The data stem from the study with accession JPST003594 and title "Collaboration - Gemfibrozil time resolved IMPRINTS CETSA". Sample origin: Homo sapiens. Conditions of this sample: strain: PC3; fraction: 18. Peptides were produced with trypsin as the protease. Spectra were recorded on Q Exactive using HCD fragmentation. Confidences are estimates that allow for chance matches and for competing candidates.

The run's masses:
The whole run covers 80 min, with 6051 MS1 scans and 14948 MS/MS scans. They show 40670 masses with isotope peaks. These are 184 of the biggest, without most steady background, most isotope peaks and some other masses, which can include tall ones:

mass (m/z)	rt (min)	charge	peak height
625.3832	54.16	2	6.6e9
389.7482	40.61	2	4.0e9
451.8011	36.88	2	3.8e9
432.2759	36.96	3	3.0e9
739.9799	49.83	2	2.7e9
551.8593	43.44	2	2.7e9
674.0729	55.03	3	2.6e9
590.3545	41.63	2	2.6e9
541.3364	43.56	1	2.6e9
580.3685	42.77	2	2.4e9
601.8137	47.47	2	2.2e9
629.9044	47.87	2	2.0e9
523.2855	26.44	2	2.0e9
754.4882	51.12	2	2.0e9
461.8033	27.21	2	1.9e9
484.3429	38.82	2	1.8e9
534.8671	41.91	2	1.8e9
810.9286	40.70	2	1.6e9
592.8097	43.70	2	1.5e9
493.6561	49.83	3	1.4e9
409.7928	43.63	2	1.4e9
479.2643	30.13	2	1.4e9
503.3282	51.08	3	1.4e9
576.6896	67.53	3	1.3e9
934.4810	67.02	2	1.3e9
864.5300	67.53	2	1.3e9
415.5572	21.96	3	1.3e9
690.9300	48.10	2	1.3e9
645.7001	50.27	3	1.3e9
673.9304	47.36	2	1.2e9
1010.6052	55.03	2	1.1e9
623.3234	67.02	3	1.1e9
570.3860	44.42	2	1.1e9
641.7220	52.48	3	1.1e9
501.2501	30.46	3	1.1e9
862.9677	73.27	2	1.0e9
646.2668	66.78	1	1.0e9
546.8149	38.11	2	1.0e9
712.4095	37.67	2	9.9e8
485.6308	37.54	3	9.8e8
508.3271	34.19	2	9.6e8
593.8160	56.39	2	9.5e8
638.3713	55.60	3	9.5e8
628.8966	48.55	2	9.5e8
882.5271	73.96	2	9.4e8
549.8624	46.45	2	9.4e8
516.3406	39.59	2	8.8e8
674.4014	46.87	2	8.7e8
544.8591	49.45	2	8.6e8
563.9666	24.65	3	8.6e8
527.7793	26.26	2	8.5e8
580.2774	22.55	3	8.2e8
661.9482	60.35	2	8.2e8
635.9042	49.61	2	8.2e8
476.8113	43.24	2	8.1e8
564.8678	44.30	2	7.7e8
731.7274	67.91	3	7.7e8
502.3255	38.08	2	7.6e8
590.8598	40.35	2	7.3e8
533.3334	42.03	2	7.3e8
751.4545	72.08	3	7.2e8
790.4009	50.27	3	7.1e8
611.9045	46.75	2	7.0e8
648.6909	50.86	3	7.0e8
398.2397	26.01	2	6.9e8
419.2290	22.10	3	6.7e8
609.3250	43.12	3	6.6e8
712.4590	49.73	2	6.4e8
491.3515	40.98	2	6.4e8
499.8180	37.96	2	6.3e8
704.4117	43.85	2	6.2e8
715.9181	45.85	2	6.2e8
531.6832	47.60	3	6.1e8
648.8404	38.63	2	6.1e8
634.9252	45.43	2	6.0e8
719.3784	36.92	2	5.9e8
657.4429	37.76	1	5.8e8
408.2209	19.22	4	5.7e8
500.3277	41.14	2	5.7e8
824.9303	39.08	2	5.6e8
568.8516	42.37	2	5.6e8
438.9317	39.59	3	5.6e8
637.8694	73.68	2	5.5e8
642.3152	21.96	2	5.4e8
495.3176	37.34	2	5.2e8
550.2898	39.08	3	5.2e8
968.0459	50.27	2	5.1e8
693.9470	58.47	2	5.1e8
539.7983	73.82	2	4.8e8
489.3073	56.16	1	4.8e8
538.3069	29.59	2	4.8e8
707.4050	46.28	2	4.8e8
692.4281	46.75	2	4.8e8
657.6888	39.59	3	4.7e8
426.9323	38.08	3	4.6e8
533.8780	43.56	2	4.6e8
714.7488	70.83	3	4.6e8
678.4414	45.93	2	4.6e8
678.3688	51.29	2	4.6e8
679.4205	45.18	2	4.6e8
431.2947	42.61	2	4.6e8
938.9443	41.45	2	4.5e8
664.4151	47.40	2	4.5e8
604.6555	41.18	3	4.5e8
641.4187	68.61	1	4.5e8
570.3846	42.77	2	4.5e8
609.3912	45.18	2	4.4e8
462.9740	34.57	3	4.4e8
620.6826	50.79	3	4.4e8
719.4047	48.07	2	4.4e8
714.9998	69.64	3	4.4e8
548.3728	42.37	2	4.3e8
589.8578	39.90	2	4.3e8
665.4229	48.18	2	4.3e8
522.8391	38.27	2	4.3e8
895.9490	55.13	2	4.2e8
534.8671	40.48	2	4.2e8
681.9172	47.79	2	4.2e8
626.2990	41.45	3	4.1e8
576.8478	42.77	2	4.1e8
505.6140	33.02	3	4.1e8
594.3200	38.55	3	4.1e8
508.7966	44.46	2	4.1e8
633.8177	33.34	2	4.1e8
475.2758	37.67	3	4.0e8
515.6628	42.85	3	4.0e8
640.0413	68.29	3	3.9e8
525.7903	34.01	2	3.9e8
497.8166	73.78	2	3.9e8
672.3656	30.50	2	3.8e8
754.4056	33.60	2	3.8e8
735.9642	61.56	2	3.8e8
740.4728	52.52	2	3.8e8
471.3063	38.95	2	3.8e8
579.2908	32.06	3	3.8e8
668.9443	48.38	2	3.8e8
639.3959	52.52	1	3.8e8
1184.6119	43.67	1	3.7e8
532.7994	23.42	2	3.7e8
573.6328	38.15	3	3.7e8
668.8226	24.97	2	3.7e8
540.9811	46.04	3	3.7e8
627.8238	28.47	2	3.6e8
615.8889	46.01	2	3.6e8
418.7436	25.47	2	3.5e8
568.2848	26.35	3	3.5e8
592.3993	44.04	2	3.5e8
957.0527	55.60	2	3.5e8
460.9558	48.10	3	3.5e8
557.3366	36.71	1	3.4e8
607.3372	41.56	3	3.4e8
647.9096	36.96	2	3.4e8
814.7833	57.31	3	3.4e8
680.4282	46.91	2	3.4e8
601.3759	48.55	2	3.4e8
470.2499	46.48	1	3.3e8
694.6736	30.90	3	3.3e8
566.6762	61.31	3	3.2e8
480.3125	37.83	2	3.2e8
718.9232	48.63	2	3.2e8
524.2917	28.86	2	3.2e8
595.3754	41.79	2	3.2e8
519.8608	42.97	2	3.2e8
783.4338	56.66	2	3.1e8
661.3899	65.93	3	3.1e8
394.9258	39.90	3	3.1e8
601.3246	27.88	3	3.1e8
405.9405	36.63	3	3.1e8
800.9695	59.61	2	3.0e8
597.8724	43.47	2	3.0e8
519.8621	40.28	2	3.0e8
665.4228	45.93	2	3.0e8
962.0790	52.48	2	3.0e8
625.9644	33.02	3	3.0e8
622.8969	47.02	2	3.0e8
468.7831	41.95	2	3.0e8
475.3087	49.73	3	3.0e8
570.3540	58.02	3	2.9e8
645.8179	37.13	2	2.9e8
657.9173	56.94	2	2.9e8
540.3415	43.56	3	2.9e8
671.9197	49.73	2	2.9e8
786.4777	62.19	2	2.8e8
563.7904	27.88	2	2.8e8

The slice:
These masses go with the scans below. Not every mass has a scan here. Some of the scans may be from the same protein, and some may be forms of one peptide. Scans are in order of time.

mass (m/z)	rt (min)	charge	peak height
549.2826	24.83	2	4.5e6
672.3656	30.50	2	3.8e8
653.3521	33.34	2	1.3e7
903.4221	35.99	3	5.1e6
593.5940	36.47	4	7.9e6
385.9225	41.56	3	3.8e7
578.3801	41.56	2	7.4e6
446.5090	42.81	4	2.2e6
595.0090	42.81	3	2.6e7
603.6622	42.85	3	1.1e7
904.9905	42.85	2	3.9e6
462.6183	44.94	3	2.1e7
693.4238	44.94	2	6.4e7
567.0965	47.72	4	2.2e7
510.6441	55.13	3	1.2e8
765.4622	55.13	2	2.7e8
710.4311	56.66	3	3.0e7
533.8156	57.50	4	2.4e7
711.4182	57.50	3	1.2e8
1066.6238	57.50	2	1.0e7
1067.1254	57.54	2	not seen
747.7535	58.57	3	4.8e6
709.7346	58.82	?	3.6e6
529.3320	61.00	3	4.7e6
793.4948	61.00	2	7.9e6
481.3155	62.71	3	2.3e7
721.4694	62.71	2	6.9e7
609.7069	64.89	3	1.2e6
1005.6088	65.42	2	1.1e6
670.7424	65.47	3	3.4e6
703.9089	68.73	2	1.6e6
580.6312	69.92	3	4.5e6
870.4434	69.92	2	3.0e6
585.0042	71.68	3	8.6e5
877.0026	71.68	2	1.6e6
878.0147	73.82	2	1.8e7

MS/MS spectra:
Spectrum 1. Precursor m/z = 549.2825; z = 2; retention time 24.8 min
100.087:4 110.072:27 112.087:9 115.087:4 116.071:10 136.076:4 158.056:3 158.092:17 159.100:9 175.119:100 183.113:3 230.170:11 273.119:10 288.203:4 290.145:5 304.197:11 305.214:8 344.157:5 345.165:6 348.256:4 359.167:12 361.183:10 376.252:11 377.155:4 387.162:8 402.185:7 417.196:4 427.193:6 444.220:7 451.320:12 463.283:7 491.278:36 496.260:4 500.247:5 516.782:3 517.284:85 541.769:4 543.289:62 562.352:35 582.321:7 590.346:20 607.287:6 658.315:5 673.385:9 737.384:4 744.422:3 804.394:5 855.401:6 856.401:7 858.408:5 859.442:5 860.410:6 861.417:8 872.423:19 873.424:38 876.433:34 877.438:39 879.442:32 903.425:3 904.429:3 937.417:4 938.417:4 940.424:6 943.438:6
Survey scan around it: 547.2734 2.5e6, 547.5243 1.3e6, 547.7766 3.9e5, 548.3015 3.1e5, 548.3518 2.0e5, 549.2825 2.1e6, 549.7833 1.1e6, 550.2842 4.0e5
Call: [TMTpro]-ADVM[Oxidation]ADR
Match confidence: 0.99
Explained peaks: 112.087 [Imm-R-NH3], 158.092 [y1-NH3], 175.119 [y1], 273.119 [y2-NH3], 290.145 [y2], 305.214 [tag ion], 344.157 [y3-NH3], 348.256 [a1], 361.183 [y3], 376.252 [b1], 444.220 [y4-CH4SO], 463.283 [a2], 491.278 [b2], 517.284 [precursor-CH4SO^2], 543.289 [y5-CH4SO], 562.352 [a3], 590.346 [b3], 607.287 [y5], 658.315 [y6-CH4SO], 673.385 [b4-CH4SO], 737.384 [b4], 744.422 [b5-CH4SO]

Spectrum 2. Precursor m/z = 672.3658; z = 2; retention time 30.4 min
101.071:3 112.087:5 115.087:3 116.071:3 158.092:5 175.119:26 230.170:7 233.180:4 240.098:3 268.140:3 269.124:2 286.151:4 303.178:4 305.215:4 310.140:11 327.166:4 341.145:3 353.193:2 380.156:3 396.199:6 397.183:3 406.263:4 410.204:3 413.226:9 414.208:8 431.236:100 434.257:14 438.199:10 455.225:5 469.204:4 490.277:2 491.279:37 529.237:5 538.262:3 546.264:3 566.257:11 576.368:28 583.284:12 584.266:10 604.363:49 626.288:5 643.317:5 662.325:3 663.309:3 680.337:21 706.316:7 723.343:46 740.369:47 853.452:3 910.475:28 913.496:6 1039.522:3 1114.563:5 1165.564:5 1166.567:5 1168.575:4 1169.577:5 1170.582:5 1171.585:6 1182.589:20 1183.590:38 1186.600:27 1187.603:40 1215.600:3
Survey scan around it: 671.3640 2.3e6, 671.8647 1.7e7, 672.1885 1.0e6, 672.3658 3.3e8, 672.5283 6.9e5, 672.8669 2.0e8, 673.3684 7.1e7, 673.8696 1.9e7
Call: [TMTpro]-EGIPPDQQR
Match confidence: 0.99
Explained peaks: 101.071 [Imm-Q], 112.087 [Imm-R-NH3], 158.092 [y1-NH3], 175.119 [y1], 286.151 [y2-NH3], 303.178 [y2], 305.215 [tag ion], 310.140 [int(PPD)], 341.145 [int(PDQ)], 406.263 [a1], 413.226 [y3-H2O], 414.208 [y3-NH3], 431.236 [y3], 434.257 [b1], 438.199 [int(PPDQ)], 469.204 [int(PDQQ)], 491.279 [b2], 529.237 [y4-NH3], 546.264 [y4], 566.257 [int(PPDQQ)], 576.368 [a3], 604.363 [b3], 626.288 [y5-NH3], 643.317 [y5], 723.343 [y6-NH3], 740.369 [y6], 853.452 [y7], 910.475 [y8], 913.496 [b6]

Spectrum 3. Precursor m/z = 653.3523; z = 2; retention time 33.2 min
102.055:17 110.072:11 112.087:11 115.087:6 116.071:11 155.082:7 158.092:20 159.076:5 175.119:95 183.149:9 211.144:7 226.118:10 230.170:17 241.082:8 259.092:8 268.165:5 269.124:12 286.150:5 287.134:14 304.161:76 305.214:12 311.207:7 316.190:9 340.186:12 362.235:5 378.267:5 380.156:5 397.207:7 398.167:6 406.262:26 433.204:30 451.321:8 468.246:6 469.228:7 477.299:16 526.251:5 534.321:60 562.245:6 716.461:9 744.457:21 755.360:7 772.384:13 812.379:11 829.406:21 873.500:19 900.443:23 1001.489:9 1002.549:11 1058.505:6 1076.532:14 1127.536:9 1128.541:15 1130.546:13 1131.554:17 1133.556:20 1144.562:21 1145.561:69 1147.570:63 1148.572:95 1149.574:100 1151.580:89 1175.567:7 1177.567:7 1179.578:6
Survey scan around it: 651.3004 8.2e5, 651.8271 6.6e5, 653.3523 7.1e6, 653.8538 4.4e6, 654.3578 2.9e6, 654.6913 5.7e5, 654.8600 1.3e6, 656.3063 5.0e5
Call: [TMTpro]-TAGPLEEER
Match confidence: 0.99
Explained peaks: 102.055 [Imm-E], 112.087 [Imm-R-NH3], 158.092 [y1-NH3], 175.119 [y1], 226.118 [int(AGP)], 268.165 [int(GPL)], 286.150 [y2-H2O], 287.134 [y2-NH3], 304.161 [y2], 305.214 [tag ion], 340.186 [int(PLE)], 378.267 [a1], 397.207 [int(GPLE)], 406.262 [b1], 433.204 [y3], 469.228 [int(PLEE)], 477.299 [b2], 534.321 [b3], 562.245 [y4], 716.461 [a5], 744.457 [b5], 755.360 [y6-NH3], 772.384 [y6], 812.379 [y7-NH3], 829.406 [y7], 873.500 [b6], 900.443 [y8], 1002.549 [b7]

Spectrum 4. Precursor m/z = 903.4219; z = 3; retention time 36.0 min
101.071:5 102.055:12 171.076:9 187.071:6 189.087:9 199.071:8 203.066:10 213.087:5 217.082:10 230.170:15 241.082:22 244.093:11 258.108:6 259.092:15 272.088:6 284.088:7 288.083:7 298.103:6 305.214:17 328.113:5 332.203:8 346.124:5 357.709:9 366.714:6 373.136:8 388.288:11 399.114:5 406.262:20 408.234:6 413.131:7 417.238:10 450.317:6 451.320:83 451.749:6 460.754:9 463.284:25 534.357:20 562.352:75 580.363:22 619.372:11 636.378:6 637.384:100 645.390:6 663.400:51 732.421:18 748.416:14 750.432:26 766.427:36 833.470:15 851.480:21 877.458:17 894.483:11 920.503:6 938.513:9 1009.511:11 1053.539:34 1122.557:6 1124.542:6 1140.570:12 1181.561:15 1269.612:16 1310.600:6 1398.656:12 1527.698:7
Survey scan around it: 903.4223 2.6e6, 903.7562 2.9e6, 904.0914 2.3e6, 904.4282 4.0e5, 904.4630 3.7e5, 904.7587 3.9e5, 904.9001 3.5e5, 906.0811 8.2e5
Call: [TMTpro]-TGVTSTSDSEEEGDDQEGEK[TMTpro]
Match confidence: 0.99
Explained peaks: 101.071 [Imm-Q], 102.055 [Imm-E], 171.076 [int(TS-H2O)], 187.071 [int(EG)], 189.087 [int(TS)], 199.071 [int(SE-H2O)], 203.066 [int(SD)], 217.082 [int(SE)], 241.082 [int(EE-H2O)], 244.093 [int(DQ)], 258.108 [int(QE)], 259.092 [int(EE)], 288.083 [int(GDD)], 305.214 [tag ion], 328.113 [int(SEE-H2O)], 346.124 [int(SEE)], 373.136 [int(DQE)], 406.262 [b1], 451.320 [y1], 463.284 [b2], 534.357 [a3], 562.352 [b3], 580.363 [y2], 619.372 [y3-H2O], 637.384 [y3], 645.390 [b4-H2O], 663.400 [b4], 732.421 [b5-H2O], 748.416 [y4-H2O], 750.432 [b5], 766.427 [y4], 833.470 [b6-H2O], 851.480 [b6], 877.458 [y5-NH3], 894.483 [y5], 920.503 [b7-H2O], 938.513 [b7], 1009.511 [y6], 1053.539 [b8], 1122.557 [b9-H2O], 1124.542 [y7], 1140.570 [b9], 1181.561 [y8], 1269.612 [b10], 1310.600 [y9], 1398.656 [b11], 1527.698 [b12]

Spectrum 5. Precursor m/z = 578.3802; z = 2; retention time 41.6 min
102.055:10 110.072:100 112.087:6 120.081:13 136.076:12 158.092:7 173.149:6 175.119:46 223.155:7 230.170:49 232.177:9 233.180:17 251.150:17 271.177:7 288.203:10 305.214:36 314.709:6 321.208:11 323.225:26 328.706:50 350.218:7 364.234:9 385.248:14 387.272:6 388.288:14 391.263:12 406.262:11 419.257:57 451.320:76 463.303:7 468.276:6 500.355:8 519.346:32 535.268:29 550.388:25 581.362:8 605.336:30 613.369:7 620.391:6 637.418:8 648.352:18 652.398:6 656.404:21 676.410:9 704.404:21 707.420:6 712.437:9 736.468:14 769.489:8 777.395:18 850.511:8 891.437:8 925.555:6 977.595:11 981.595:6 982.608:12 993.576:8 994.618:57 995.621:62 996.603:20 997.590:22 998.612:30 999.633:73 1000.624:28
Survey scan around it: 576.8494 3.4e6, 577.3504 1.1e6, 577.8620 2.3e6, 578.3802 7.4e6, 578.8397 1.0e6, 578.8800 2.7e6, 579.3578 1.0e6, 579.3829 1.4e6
Call: [TMTpro]-TLHLVLR
Match confidence: 0.99
Explained peaks: 110.072 [Imm-H], 112.087 [Imm-R-NH3], 158.092 [y1-NH3], 175.119 [y1], 271.177 [y2-NH3], 288.203 [y2], 305.214 [tag ion], 350.218 [int(HLV)], 364.234 [int(LHL)], 385.248 [b4^2], 387.272 [y3], 406.262 [b1], 463.303 [int(LHLV)], 500.355 [y4], 519.346 [b2], 620.391 [y5-NH3], 637.418 [y5], 656.404 [b3], 769.489 [b4]

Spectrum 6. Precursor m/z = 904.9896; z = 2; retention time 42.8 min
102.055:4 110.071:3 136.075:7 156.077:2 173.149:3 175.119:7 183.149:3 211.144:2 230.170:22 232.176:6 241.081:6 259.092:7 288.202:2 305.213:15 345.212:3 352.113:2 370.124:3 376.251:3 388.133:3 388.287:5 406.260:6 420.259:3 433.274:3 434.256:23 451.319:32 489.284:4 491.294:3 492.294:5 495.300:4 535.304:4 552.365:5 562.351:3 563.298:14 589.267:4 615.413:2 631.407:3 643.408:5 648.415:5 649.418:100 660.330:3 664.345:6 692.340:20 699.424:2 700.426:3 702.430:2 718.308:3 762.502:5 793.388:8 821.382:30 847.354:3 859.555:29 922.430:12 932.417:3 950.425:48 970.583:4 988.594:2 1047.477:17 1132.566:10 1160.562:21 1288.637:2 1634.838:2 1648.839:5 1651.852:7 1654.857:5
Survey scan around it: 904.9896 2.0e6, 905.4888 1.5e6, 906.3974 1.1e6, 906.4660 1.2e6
Call: [TMTpro]-EEEEEPLPTK[TMTpro]
Match confidence: 0.99
Explained peaks: 102.055 [Imm-E], 183.149 [int(PL-CO)], 211.144 [int(PL)], 241.081 [int(EE-H2O)], 259.092 [int(EE)], 305.213 [tag ion], 370.124 [int(EEE-H2O)], 388.133 [int(EEE)], 406.260 [a1], 434.256 [b1], 451.319 [y1], 535.304 [a2], 552.365 [y2], 563.298 [b2], 631.407 [y3-H2O], 649.418 [y3], 664.345 [a3], 692.340 [b3], 762.502 [y4], 793.388 [a4], 821.382 [b4], 859.555 [y5], 922.430 [a5], 932.417 [b5-H2O], 950.425 [b5], 970.583 [y6-H2O], 988.594 [y6], 1047.477 [b6], 1132.566 [a7], 1160.562 [b7]

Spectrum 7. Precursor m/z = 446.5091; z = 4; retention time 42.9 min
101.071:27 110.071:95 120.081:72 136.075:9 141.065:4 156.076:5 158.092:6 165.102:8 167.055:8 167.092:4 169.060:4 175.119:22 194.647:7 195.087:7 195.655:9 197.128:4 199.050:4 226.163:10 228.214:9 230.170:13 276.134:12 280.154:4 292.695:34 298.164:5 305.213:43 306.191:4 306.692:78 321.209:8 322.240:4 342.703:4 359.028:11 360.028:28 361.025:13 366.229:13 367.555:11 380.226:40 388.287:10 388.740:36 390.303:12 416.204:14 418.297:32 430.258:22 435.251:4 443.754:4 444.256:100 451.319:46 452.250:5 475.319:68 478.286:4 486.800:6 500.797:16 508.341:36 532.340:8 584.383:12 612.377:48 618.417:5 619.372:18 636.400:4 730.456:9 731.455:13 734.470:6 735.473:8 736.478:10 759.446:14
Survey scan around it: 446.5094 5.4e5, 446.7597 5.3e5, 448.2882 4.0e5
Call: [TMTpro]-IGHFQLM[Oxidation]QGK[TMTpro]
Match confidence: 0.99
Explained peaks: 101.071 [Imm-Q], 110.071 [Imm-H], 120.081 [Imm-F], 167.092 [int(GH-CO)], 195.087 [int(GH)], 226.163 [y1^2], 276.134 [int(FQ)], 305.213 [tag ion], 306.692 [b3^2], 380.226 [b4^2], 390.303 [a1], 418.297 [b1], 435.251 [b5-H2O^2], 444.256 [b5^2], 451.319 [y1], 475.319 [b2], 500.797 [b6^2], 508.341 [y2], 584.383 [a3], 612.377 [b3], 619.372 [y3-NH3], 636.400 [y3], 731.455 [a4], 759.446 [b4]

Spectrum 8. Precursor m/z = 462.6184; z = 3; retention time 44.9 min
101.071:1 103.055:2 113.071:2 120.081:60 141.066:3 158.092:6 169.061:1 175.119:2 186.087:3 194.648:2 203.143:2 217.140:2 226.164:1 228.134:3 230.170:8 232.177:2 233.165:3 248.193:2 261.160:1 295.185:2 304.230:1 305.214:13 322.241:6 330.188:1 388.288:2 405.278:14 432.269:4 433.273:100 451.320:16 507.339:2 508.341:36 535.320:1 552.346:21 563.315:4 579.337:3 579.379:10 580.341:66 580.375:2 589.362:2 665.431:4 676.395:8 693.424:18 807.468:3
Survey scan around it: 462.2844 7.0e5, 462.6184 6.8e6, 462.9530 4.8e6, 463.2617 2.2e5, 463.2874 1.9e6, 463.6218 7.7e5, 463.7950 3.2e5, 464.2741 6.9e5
Call: [TMTpro]-QFLNAGK[TMTpro]
Match confidence: 0.99
Explained peaks: 101.071 [Imm-Q], 120.081 [Imm-F], 158.092 [int(NA-CO)], 186.087 [int(NA)], 226.164 [y1^2], 228.134 [int(LN)], 233.165 [int(FL-CO)], 261.160 [int(FL)], 305.214 [tag ion], 405.278 [a1], 433.273 [b1], 451.320 [y1], 508.341 [y2], 552.346 [a2], 563.315 [b2-NH3], 579.379 [y3], 580.341 [b2], 665.431 [a3], 676.395 [b3-NH3], 693.424 [b3], 807.468 [b4]

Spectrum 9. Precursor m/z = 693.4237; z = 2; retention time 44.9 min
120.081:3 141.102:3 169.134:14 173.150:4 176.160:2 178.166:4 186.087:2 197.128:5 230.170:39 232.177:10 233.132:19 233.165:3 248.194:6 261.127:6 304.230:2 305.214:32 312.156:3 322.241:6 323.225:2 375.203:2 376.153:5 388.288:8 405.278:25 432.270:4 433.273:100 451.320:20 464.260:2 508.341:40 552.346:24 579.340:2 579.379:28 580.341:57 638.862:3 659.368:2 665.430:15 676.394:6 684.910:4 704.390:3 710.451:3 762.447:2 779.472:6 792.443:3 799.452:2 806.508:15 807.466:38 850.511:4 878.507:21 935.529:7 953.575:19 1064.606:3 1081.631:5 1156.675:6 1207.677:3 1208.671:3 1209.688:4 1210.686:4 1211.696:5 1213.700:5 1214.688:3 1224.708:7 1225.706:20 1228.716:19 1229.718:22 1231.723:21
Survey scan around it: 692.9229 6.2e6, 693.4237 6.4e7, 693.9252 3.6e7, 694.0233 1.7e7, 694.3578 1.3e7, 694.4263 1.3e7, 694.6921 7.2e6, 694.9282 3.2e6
Same neutral mass as scan 8, in a different charge state and at about the same time. Shared peaks include that scan's b1, b2, b4, y1, y2 and y3.
Call: [TMTpro]-QFLNAGK[TMTpro]
Match confidence: 0.95
Explained peaks: 120.081 [Imm-F], 186.087 [int(NA)], 305.214 [tag ion], 375.203 [int(FLN)], 405.278 [a1], 433.273 [b1], 451.320 [y1], 508.341 [y2], 552.346 [a2], 579.379 [y3], 580.341 [b2], 665.430 [a3], 676.394 [b3-NH3], 684.910 [precursor-NH3^2], 779.472 [a4], 806.508 [y5], 807.466 [b4], 850.511 [a5], 878.507 [b5], 935.529 [b6], 953.575 [y6]

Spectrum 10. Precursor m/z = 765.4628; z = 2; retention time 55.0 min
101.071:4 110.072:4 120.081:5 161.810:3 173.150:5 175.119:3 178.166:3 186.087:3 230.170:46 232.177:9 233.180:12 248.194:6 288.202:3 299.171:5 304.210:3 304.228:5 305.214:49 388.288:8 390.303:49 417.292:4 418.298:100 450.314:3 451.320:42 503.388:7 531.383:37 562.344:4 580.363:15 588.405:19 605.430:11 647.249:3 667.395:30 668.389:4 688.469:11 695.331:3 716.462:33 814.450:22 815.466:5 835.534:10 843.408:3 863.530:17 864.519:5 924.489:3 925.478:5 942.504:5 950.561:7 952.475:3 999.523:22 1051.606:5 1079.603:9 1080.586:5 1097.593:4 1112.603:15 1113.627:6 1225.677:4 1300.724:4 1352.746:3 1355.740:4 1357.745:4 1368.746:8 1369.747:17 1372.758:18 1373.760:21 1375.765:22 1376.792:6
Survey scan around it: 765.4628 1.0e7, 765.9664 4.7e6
Call: [TMTpro]-LLGQFSEK[TMTpro]
Match confidence: 0.99
Explained peaks: 101.071 [Imm-Q], 120.081 [Imm-F], 186.087 [int(GQ)], 299.171 [int(LGQ)], 305.214 [tag ion], 390.303 [a1], 418.298 [b1], 451.320 [y1], 503.388 [a2], 531.383 [b2], 580.363 [y2], 588.405 [b3], 667.395 [y3], 688.469 [a4], 716.462 [b4], 835.534 [a5], 863.530 [b5], 950.561 [b6], 1051.606 [a7], 1079.603 [b7]

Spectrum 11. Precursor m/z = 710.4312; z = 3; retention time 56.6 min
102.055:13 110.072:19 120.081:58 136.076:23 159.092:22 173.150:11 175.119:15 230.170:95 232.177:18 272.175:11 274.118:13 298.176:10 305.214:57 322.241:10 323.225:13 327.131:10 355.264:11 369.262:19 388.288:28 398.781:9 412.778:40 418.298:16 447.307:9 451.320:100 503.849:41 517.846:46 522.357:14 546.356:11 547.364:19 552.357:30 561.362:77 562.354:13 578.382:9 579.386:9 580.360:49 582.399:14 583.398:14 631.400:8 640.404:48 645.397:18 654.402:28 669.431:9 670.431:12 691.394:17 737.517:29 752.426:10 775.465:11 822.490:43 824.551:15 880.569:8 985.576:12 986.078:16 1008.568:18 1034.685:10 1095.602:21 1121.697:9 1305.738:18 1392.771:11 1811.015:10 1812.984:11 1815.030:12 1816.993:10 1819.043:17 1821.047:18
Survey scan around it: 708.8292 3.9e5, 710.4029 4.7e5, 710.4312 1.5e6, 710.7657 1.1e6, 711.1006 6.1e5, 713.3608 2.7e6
Call: [TMTpro]-K[TMTpro]SPLSWIEEK[TMTpro]
Match confidence: 0.99
Explained peaks: 102.055 [Imm-E], 159.092 [Imm-W], 274.118 [int(SW)], 298.176 [int(SPL)], 305.214 [tag ion], 369.262 [b1^2], 412.778 [b2^2], 451.320 [y1], 517.846 [b4^2], 552.357 [b5-H2O^2], 561.362 [b5^2], 562.354 [y2-H2O], 580.360 [y2], 645.397 [b6-H2O^2], 654.402 [b6^2], 691.394 [y3-H2O], 737.517 [b1], 775.465 [b8^2], 822.490 [y4], 824.551 [b2], 1008.568 [y5], 1034.685 [b4], 1095.602 [y6], 1305.738 [y8], 1392.771 [y9]

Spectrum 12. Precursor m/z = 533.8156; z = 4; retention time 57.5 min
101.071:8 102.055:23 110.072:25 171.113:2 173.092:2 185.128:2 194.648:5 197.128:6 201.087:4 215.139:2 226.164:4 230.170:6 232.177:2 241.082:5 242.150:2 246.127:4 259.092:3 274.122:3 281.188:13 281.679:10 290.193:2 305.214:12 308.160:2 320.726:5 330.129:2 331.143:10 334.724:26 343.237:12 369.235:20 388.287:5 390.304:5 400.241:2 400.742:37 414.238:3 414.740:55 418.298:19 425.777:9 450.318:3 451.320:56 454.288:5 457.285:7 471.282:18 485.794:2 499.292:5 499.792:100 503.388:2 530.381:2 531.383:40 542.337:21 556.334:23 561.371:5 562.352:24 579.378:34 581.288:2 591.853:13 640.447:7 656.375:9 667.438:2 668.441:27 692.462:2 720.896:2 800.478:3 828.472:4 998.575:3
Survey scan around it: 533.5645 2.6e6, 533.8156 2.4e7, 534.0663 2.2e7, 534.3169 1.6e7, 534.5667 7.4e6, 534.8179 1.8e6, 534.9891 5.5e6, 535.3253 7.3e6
Call: [TMTpro]-ILHC[Carbamidomethyl]LGLAEEIQK[TMTpro]
Match confidence: 0.99
Explained peaks: 101.071 [Imm-Q], 102.055 [Imm-E], 110.072 [Imm-H], 171.113 [int(LG)], 173.092 [int(AE-CO)], 185.128 [int(LA)], 201.087 [int(AE)], 226.164 [y1^2], 241.082 [int(EE-H2O)], 242.150 [int(IQ)], 246.127 [int(C[Carbamidomethyl]L-CO)], 259.092 [int(EE)], 274.122 [int(C[Carbamidomethyl]L)], 281.679 [y2-NH3^2], 290.193 [y2^2], 305.214 [tag ion], 330.129 [int(AEE)], 331.143 [int(C[Carbamidomethyl]LG)], 334.724 [b3^2], 390.304 [a1], 414.740 [b4^2], 418.298 [b1], 451.320 [y1], 471.282 [b5^2], 499.792 [b6^2], 503.388 [a2], 531.383 [b2], 556.334 [b7^2], 561.371 [y2-H2O], 562.352 [y2-NH3], 579.378 [y2], 591.853 [b8^2], 640.447 [a3], 656.375 [b9^2], 668.441 [b3], 692.462 [y3], 720.896 [b10^2], 800.478 [a4], 828.472 [b4], 998.575 [b6]

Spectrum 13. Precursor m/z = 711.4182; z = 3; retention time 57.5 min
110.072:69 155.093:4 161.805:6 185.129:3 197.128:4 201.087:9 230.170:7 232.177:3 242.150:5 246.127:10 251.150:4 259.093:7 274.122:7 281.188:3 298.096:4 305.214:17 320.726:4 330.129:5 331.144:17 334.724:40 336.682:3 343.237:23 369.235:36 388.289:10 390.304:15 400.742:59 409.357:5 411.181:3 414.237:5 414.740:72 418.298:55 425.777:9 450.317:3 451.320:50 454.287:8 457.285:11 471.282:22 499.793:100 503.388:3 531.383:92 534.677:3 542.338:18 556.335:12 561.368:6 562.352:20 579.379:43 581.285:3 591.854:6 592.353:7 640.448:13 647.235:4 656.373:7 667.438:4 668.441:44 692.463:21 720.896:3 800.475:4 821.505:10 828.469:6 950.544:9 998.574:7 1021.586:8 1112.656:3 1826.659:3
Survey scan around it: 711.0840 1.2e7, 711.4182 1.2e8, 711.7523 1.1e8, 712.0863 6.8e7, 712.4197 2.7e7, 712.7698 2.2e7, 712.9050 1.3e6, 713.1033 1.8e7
Same neutral mass as scan 12, at another charge and at about the same time. Recurring here: that scan's b6^2, b7^2, b8^2, b9^2, b10^2, y1, y2 and y3.
Call: [TMTpro]-ILHC[Carbamidomethyl]LGLAEEIQK[TMTpro]
Match confidence: 0.99
Explained peaks: 110.072 [Imm-H], 185.129 [int(LA)], 201.087 [int(AE)], 242.150 [int(IQ)], 246.127 [int(C[Carbamidomethyl]L-CO)], 251.150 [int(LH)], 259.093 [int(EE)], 274.122 [int(C[Carbamidomethyl]L)], 298.096 [int(HC[Carbamidomethyl])], 305.214 [tag ion], 330.129 [int(AEE)], 331.144 [int(C[Carbamidomethyl]LG)], 334.724 [b3^2], 390.304 [a1], 411.181 [int(LHC[Carbamidomethyl])], 414.740 [b4^2], 418.298 [b1], 451.320 [y1], 471.282 [b5^2], 499.793 [b6^2], 503.388 [a2], 531.383 [b2], 556.335 [b7^2], 561.368 [y2-H2O], 562.352 [y2-NH3], 579.379 [y2], 591.854 [b8^2], 592.353 [b8^2 iso1], 640.448 [a3], 656.373 [b9^2], 668.441 [b3], 692.463 [y3], 720.896 [b10^2], 800.475 [a4], 821.505 [y4], 828.469 [b4], 950.544 [y5], 998.574 [b6], 1021.586 [y6]

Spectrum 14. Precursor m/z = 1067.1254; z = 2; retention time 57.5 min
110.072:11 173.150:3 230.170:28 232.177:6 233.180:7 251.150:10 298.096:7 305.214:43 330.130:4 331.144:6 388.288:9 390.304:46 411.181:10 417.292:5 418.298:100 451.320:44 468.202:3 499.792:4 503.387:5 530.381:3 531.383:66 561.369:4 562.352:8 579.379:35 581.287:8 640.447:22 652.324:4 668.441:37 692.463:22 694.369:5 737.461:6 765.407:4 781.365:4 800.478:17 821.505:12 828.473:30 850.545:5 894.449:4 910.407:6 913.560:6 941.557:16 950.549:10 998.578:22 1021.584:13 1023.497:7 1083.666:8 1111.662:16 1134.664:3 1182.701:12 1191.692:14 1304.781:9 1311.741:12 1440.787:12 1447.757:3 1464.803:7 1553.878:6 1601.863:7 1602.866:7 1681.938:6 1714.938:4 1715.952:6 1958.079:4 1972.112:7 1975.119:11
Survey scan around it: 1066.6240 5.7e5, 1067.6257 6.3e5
Call: [TMTpro]-ILHC[Carbamidomethyl]LGLAEEIQK[TMTpro] at M+1
Match confidence: 0.99
Explained peaks: 110.072 [Imm-H], 251.150 [int(LH)], 298.096 [int(HC[Carbamidomethyl])], 305.214 [tag ion], 330.130 [int(AEE)], 331.144 [int(C[Carbamidomethyl]LG)], 390.304 [a1], 411.181 [int(LHC[Carbamidomethyl])], 418.298 [b1], 451.320 [y1], 468.202 [int(HC[Carbamidomethyl]LG)], 499.792 [b6^2], 503.387 [a2], 531.383 [b2], 561.369 [y2-H2O], 562.352 [y2-NH3], 579.379 [y2], 640.447 [a3], 668.441 [b3], 692.463 [y3], 800.478 [a4], 821.505 [y4], 828.473 [b4], 913.560 [a5], 941.557 [b5], 950.549 [y5], 998.578 [b6], 1021.584 [y6], 1083.666 [a7], 1111.662 [b7], 1134.664 [y7], 1182.701 [b8], 1191.692 [y8], 1304.781 [y9], 1311.741 [b9], 1440.787 [b10], 1464.803 [y10], 1553.878 [b11], 1601.863 [y11], 1602.866 [y11 iso1], 1681.938 [b12], 1714.938 [y12], 1715.952 [y12 iso1]

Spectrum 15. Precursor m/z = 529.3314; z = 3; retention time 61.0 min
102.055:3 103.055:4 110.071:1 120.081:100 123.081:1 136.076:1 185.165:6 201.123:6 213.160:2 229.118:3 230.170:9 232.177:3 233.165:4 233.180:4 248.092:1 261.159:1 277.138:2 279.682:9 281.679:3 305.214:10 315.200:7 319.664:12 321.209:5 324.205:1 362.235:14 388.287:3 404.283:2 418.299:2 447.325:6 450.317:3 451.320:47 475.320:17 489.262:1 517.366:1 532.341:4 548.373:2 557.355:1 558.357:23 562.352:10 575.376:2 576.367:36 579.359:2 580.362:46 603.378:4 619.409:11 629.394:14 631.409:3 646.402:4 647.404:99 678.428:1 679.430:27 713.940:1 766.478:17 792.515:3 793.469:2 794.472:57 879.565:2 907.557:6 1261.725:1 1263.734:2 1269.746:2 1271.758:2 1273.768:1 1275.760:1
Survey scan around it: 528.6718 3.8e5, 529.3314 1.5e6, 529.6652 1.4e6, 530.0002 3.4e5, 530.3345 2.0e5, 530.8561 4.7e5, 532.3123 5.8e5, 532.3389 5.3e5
Call: [TMTpro]-GITAFIVEK[TMTpro]
Match confidence: 0.99
Explained peaks: 102.055 [Imm-E], 120.081 [Imm-F], 185.165 [int(IV-CO)], 201.123 [int(VE-CO)], 213.160 [int(IV)], 229.118 [int(VE)], 233.165 [int(FI-CO)], 261.159 [int(FI)], 281.679 [y2-H2O^2], 305.214 [tag ion], 362.235 [b1], 447.325 [a2], 451.320 [y1], 475.320 [b2], 548.373 [a3], 558.357 [b3-H2O], 562.352 [y2-H2O], 576.367 [b3], 580.362 [y2], 619.409 [a4], 629.394 [b4-H2O], 647.404 [b4], 679.430 [y3], 766.478 [a5], 792.515 [y4], 794.472 [b5], 879.565 [a6], 907.557 [b6]

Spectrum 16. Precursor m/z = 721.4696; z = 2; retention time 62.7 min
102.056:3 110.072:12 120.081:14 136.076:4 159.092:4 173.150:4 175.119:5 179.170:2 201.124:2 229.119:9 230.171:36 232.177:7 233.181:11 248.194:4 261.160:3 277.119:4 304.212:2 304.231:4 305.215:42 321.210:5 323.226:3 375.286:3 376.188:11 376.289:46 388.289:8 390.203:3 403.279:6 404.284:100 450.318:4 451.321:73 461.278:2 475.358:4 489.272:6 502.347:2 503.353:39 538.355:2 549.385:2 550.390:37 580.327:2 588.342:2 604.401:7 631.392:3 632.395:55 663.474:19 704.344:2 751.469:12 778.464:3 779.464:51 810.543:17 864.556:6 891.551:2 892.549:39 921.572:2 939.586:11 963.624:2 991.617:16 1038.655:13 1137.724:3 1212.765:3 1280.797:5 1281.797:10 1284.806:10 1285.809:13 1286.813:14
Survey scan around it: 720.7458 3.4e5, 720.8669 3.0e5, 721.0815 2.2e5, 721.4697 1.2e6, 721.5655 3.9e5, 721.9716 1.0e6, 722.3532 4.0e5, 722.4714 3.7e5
Call: [TMTpro]-VVEFLVK[TMTpro]
Match confidence: 0.99
Explained peaks: 102.056 [Imm-E], 120.081 [Imm-F], 201.124 [int(VE-CO)], 229.119 [int(VE)], 261.160 [int(FL)], 277.119 [int(EF)], 305.215 [tag ion], 376.188 [int(VEF)], 376.289 [a1], 390.203 [int(EFL)], 404.284 [b1], 451.321 [y1], 475.358 [a2], 489.272 [int(VEFL)], 503.353 [b2], 550.390 [y2], 604.401 [a3], 632.395 [b3], 663.474 [y3], 751.469 [a4], 779.464 [b4], 810.543 [y4], 864.556 [a5], 892.549 [b5], 921.572 [y5-H2O], 939.586 [y5], 963.624 [a6], 991.617 [b6], 1038.655 [y6]

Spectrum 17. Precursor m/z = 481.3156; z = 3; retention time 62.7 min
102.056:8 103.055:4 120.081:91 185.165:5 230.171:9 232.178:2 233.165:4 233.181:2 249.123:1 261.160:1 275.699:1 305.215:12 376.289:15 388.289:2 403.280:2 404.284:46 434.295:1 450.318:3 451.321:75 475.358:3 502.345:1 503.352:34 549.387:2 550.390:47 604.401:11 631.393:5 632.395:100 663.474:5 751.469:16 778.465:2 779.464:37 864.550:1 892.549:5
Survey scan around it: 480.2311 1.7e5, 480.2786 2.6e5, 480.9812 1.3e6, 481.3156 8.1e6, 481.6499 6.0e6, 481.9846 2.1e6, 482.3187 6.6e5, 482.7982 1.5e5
The same neutral mass as scan 16, in a different charge state and at about the same time. Recurring here: that scan's b1, b2, b3, b4, b5, y1, y2 and y3.
Call: [TMTpro]-VVEFLVK[TMTpro]
Match confidence: 0.99
Explained peaks: 102.056 [Imm-E], 120.081 [Imm-F], 233.165 [int(FL-CO)], 261.160 [int(FL)], 275.699 [y2^2], 305.215 [tag ion], 376.289 [a1], 404.284 [b1], 434.295 [y1-NH3], 451.321 [y1], 475.358 [a2], 503.352 [b2], 550.390 [y2], 604.401 [a3], 632.395 [b3], 663.474 [y3], 751.469 [a4], 779.464 [b4], 864.550 [a5], 892.549 [b5]

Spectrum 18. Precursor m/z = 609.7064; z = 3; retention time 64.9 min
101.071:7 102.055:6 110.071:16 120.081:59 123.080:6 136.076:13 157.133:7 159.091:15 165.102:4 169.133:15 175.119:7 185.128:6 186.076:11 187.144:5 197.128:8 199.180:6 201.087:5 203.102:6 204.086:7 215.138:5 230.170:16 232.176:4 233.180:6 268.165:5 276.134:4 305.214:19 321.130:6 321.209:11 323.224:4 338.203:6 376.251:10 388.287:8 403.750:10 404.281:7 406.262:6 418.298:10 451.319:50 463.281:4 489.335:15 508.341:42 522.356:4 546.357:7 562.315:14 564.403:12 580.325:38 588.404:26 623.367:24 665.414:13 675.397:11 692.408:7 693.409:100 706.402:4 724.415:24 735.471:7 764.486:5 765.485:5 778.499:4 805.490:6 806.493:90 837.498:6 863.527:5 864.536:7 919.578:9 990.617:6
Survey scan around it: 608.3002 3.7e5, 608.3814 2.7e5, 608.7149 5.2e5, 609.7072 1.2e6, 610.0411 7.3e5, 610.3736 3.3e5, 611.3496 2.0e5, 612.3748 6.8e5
Call: [TMTpro]-TSSIIIALTDGK[TMTpro]
Match confidence: 0.99
Explained peaks: 157.133 [int(IA-CO)], 185.128 [int(IA)], 187.144 [int(LT-CO)], 197.128 [int(LT-H2O)], 215.138 [int(LT)], 305.214 [tag ion], 406.262 [b1], 451.319 [y1], 508.341 [y2], 562.315 [b3-H2O], 580.325 [b3], 623.367 [y3], 665.414 [a4], 675.397 [b4-H2O], 693.409 [b4], 706.402 [y4-H2O], 724.415 [y4], 778.499 [a5], 806.493 [b5], 837.498 [y5], 919.578 [b6], 990.617 [b7]
Likely co-fragmented peptide: [TMTpro]-ALVFQPVAELK[TMTpro] [z=3] - 489.335 [b2], 564.403 [y2], 588.404 [b3], 735.471 [b4], 764.486 [y4], 863.527 [b5]

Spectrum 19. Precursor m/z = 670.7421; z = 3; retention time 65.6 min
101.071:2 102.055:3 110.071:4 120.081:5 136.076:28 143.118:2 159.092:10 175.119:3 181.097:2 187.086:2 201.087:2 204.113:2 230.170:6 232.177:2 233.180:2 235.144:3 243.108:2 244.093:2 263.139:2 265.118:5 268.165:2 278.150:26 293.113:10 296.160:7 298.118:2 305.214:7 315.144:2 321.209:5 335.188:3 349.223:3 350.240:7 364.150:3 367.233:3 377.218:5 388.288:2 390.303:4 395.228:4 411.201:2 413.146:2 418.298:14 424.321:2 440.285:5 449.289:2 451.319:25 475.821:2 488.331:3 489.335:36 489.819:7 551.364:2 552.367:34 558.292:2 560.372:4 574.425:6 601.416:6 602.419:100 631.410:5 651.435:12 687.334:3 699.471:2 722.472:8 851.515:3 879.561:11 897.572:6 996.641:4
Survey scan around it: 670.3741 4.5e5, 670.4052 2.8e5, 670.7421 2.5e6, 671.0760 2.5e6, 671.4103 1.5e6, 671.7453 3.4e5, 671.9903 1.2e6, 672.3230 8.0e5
Call: [TMTpro]-LALPPTVYEAVTK[TMTpro]
Match confidence: 0.99
Explained peaks: 102.055 [Imm-E], 136.076 [Imm-Y], 201.087 [int(EA)], 235.144 [int(VY-CO)], 263.139 [int(VY)], 265.118 [int(YE-CO)], 278.150 [int(PPT-H2O)], 293.113 [int(YE)], 296.160 [int(PPT)], 305.214 [tag ion], 364.150 [int(YEA)], 390.303 [a1], 395.228 [int(PPTV)], 418.298 [b1], 451.319 [y1], 489.335 [b2], 552.367 [y2], 558.292 [int(PPTVY)], 574.425 [a3], 602.419 [b3], 651.435 [y3], 687.334 [int(PPTVYE)], 699.471 [b4], 722.472 [y4], 851.515 [y5], 879.561 [b6-H2O], 897.572 [b6], 996.641 [b7]

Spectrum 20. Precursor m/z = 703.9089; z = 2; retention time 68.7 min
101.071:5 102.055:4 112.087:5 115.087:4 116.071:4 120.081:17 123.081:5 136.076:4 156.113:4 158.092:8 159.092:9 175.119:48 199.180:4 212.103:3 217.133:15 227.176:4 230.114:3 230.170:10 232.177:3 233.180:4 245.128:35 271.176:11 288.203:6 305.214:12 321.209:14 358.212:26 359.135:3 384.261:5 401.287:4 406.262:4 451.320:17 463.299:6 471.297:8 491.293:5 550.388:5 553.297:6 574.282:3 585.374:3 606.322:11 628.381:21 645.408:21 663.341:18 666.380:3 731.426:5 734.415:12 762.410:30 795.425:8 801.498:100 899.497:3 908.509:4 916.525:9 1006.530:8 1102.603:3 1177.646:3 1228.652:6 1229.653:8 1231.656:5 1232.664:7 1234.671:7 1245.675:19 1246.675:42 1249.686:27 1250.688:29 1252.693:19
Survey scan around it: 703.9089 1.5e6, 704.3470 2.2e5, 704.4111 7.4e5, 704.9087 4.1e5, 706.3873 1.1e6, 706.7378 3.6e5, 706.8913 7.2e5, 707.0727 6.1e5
Call: [TMTpro]-WDGVPFILR
Match confidence: 0.99
Explained peaks: 112.087 [Imm-R-NH3], 120.081 [Imm-F], 158.092 [y1-NH3], 159.092 [Imm-W], 175.119 [y1], 199.180 [int(IL-CO)], 217.133 [int(PF-CO)], 227.176 [int(IL)], 245.128 [int(PF)], 271.176 [y2-NH3], 288.203 [y2], 305.214 [tag ion], 358.212 [int(PFI)], 384.261 [y3-NH3], 401.287 [y3], 463.299 [a1], 471.297 [int(PFIL)], 491.293 [b1], 606.322 [b2], 628.381 [y5-NH3], 645.408 [y5], 663.341 [b3], 734.415 [a4], 762.410 [b4], 801.498 [y7], 899.497 [y8-NH3], 916.525 [y8], 1006.530 [b6]

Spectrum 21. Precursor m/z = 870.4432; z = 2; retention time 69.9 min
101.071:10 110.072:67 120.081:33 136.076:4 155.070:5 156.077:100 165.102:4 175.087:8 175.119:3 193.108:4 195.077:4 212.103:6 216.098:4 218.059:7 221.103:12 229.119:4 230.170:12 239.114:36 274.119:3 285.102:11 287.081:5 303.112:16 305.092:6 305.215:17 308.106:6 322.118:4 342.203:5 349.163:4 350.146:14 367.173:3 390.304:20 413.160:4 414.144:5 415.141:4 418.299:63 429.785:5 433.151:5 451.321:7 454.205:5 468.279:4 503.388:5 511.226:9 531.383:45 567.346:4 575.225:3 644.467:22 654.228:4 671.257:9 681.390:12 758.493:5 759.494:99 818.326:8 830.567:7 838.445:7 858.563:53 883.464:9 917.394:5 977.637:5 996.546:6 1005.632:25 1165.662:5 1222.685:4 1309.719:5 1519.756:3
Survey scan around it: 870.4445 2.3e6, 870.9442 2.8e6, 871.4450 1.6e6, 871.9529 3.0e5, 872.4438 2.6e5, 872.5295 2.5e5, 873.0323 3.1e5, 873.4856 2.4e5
Call: [TMTpro]-LILDVFC[Carbamidomethyl]GSQM[Oxidation]H
Match confidence: 0.99
Explained peaks: 101.071 [Imm-Q], 110.072 [Imm-H], 120.081 [Imm-F], 156.077 [y1], 216.098 [int(SQ)], 218.059 [int(C[Carbamidomethyl]G)], 229.119 [int(LD)], 239.114 [y2-CH4SO], 285.102 [y2-H2O], 287.081 [int(C[Carbamidomethyl]GS-H2O)], 303.112 [y2], 305.092 [int(C[Carbamidomethyl]GS)], 305.215 [tag ion], 308.106 [int(FC[Carbamidomethyl])], 342.203 [int(ILD)], 367.173 [y3-CH4SO], 390.304 [a1], 413.160 [y3-H2O], 414.144 [y3-NH3], 418.299 [b1], 433.151 [y7-NH3^2], 454.205 [y4-CH4SO], 503.388 [a2], 511.226 [y5-CH4SO], 531.383 [b2], 575.225 [y5], 644.467 [b3], 671.257 [y6-CH4SO], 759.494 [b4], 818.326 [y7-CH4SO], 830.567 [a5], 838.445 [precursor-CH4SO^2], 858.563 [b5], 917.394 [y8-CH4SO], 977.637 [a6], 1005.632 [b6], 1165.662 [b7], 1222.685 [b8], 1309.719 [b9]

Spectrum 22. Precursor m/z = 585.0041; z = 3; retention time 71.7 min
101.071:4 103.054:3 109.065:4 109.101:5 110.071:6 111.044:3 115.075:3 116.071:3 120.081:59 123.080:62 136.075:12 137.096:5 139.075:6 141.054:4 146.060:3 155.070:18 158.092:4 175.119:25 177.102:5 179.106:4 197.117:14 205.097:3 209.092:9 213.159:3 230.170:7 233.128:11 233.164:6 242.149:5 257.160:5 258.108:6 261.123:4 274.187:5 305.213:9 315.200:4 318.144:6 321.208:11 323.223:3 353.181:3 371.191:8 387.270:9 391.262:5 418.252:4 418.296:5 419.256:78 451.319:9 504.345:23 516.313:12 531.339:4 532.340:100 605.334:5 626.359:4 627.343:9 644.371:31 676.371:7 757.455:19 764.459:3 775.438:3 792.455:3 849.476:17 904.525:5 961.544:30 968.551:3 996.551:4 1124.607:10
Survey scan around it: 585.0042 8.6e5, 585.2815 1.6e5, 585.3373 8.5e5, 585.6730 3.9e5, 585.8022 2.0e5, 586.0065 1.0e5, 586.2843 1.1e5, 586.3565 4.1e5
Call: [TMTpro]-NLPYGFIQELVR
Match confidence: 0.99
Explained peaks: 101.071 [Imm-Q], 120.081 [Imm-F], 136.075 [Imm-Y], 158.092 [y1-NH3], 175.119 [y1], 177.102 [int(GF-CO)], 205.097 [int(GF)], 213.159 [int(LV)], 233.128 [int(PY-CO)], 242.149 [int(IQ)], 257.160 [y2-NH3], 258.108 [int(QE)], 261.123 [int(PY)], 274.187 [y2], 305.213 [tag ion], 318.144 [int(PYG)], 353.181 [int(IQE-H2O)], 371.191 [int(IQE)], 387.270 [y3], 391.262 [a1], 419.256 [b1], 504.345 [a2], 516.313 [y4], 532.340 [b2], 626.359 [y5-H2O], 627.343 [y5-NH3], 644.371 [y5], 757.455 [y6], 764.459 [a4], 792.455 [b4], 849.476 [b5], 904.525 [y7], 961.544 [y8], 968.551 [a6], 996.551 [b6], 1124.607 [y9]

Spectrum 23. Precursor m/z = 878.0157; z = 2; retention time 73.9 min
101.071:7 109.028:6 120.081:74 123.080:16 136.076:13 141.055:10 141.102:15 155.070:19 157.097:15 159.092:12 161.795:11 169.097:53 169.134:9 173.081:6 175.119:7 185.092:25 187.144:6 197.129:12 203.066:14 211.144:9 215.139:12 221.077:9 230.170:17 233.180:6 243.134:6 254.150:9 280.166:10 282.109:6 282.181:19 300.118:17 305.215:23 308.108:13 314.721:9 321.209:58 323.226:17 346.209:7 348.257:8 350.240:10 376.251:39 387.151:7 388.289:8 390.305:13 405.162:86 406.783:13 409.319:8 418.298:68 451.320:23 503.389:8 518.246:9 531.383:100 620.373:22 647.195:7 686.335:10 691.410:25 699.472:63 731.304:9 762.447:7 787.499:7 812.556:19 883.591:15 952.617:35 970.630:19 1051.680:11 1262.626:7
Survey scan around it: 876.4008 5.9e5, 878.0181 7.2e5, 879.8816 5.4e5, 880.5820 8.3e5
Call: [TMTpro]-LLPALASVPALPSDS
Match confidence: 0.99
Explained peaks: 141.102 [int(PA-CO)], 157.097 [int(PS-CO)], 169.097 [int(PA)], 169.134 [int(VP-CO)], 185.092 [int(PS)], 197.129 [int(VP)], 203.066 [y2-H2O], 211.144 [int(LP)], 221.077 [y2], 282.109 [int(PSD-H2O)], 282.181 [int(LPA)], 300.118 [int(PSD)], 305.215 [tag ion], 308.108 [y3], 387.151 [y4-H2O], 390.305 [a1], 405.162 [y4], 418.298 [b1], 503.389 [a2], 518.246 [y5], 531.383 [b2], 686.335 [y7], 699.472 [b4], 812.556 [b5], 883.591 [b6], 952.617 [b7-H2O], 970.630 [b7], 1051.680 [b8-H2O]

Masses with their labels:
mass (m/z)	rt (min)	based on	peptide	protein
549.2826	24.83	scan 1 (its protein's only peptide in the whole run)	[TMTpro]-ADVM[Oxidation]ADR	SIRT3 (rests on one peptide)
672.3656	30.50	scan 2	[TMTpro]-EGIPPDQQR	UBA52 (or a close relative)
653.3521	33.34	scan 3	[TMTpro]-TAGPLEEER	BLVRA
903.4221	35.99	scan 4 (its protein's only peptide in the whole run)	[TMTpro]-TGVTSTSDSEEEGDDQEGEK[TMTpro]	PSIP1 (rests on one peptide)
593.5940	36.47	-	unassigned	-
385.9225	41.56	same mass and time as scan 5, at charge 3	[TMTpro]-TLHLVLR	UBA52 (or a close relative)
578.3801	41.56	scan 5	[TMTpro]-TLHLVLR	UBA52 (or a close relative)
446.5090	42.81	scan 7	[TMTpro]-IGHFQLM[Oxidation]QGK[TMTpro]	IVD
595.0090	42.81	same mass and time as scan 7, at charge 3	[TMTpro]-IGHFQLM[Oxidation]QGK[TMTpro]	IVD
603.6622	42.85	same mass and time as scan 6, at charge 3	[TMTpro]-EEEEEPLPTK[TMTpro]	ANTXR2
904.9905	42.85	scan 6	[TMTpro]-EEEEEPLPTK[TMTpro]	ANTXR2
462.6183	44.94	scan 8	[TMTpro]-QFLNAGK[TMTpro]	BLVRA
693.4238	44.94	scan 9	[TMTpro]-QFLNAGK[TMTpro]	BLVRA
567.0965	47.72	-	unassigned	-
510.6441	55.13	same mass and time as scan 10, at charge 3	[TMTpro]-LLGQFSEK[TMTpro]	BLVRA
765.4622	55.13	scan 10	[TMTpro]-LLGQFSEK[TMTpro]	BLVRA
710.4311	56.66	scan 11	[TMTpro]-K[TMTpro]SPLSWIEEK[TMTpro]	BLVRA
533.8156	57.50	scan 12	[TMTpro]-ILHC[Carbamidomethyl]LGLAEEIQK[TMTpro]	BLVRA
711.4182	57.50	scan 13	[TMTpro]-ILHC[Carbamidomethyl]LGLAEEIQK[TMTpro]	BLVRA
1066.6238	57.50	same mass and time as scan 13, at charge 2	[TMTpro]-ILHC[Carbamidomethyl]LGLAEEIQK[TMTpro]	BLVRA
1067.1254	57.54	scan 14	[TMTpro]-ILHC[Carbamidomethyl]LGLAEEIQK[TMTpro] at M+1	BLVRA
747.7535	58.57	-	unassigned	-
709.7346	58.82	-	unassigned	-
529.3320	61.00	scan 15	[TMTpro]-GITAFIVEK[TMTpro]	IVD
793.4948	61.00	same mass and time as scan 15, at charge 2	[TMTpro]-GITAFIVEK[TMTpro]	IVD
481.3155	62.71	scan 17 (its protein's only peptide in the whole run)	[TMTpro]-VVEFLVK[TMTpro]	CDKN2C (rests on one peptide)
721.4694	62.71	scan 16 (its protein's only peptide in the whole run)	[TMTpro]-VVEFLVK[TMTpro]	CDKN2C (rests on one peptide)
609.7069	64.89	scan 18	[TMTpro]-TSSIIIALTDGK[TMTpro]	ANTXR2
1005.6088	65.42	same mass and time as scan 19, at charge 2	[TMTpro]-LALPPTVYEAVTK[TMTpro]	G6PD
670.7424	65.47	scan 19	[TMTpro]-LALPPTVYEAVTK[TMTpro]	G6PD
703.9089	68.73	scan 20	[TMTpro]-WDGVPFILR	G6PD
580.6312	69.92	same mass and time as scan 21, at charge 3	[TMTpro]-LILDVFC[Carbamidomethyl]GSQM[Oxidation]H	G6PD
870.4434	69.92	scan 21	[TMTpro]-LILDVFC[Carbamidomethyl]GSQM[Oxidation]H	G6PD
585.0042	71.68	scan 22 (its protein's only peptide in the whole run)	[TMTpro]-NLPYGFIQELVR	UBE4B (rests on one peptide)
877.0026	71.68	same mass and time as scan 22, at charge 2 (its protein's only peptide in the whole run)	[TMTpro]-NLPYGFIQELVR	UBE4B (rests on one peptide)
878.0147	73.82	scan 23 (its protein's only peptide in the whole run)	[TMTpro]-LLPALASVPALPSDS	ACY1 (rests on one peptide)

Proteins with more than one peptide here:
- Scans 2 and 5: 2 peptides of Ubiquitin-ribosomal protein eL40 fusion protein (UBA52, P62987). These scans cover residues 34-42 and 66-72 of its 128 residues. Each could also come from a close relative.
- Scans 3, 8, 9, 10, 11, 12, 13 and 14: 5 peptides of Biliverdin reductase A (BLVRA, P53004). These scans cover residues 86-92, 153-161, 210-219, 262-269 and 278-290 of its 296 residues.
- Scans 6 and 18: 2 peptides of Anthrax toxin receptor 2 (ANTXR2, P58335). These scans cover residues 139-150 and 362-371 of its 489 residues.
- Scans 7 and 15: 2 peptides of Isovaleryl-CoA dehydrogenase, mitochondrial (IVD, P26440). These scans cover residues 224-232 and 319-328 of its 426 residues.
- Scans 19, 20 and 21: 3 peptides of Glucose-6-phosphate 1-dehydrogenase (G6PD, P11413). These scans cover residues 140-152, 349-357 and 440-451 of its 515 residues.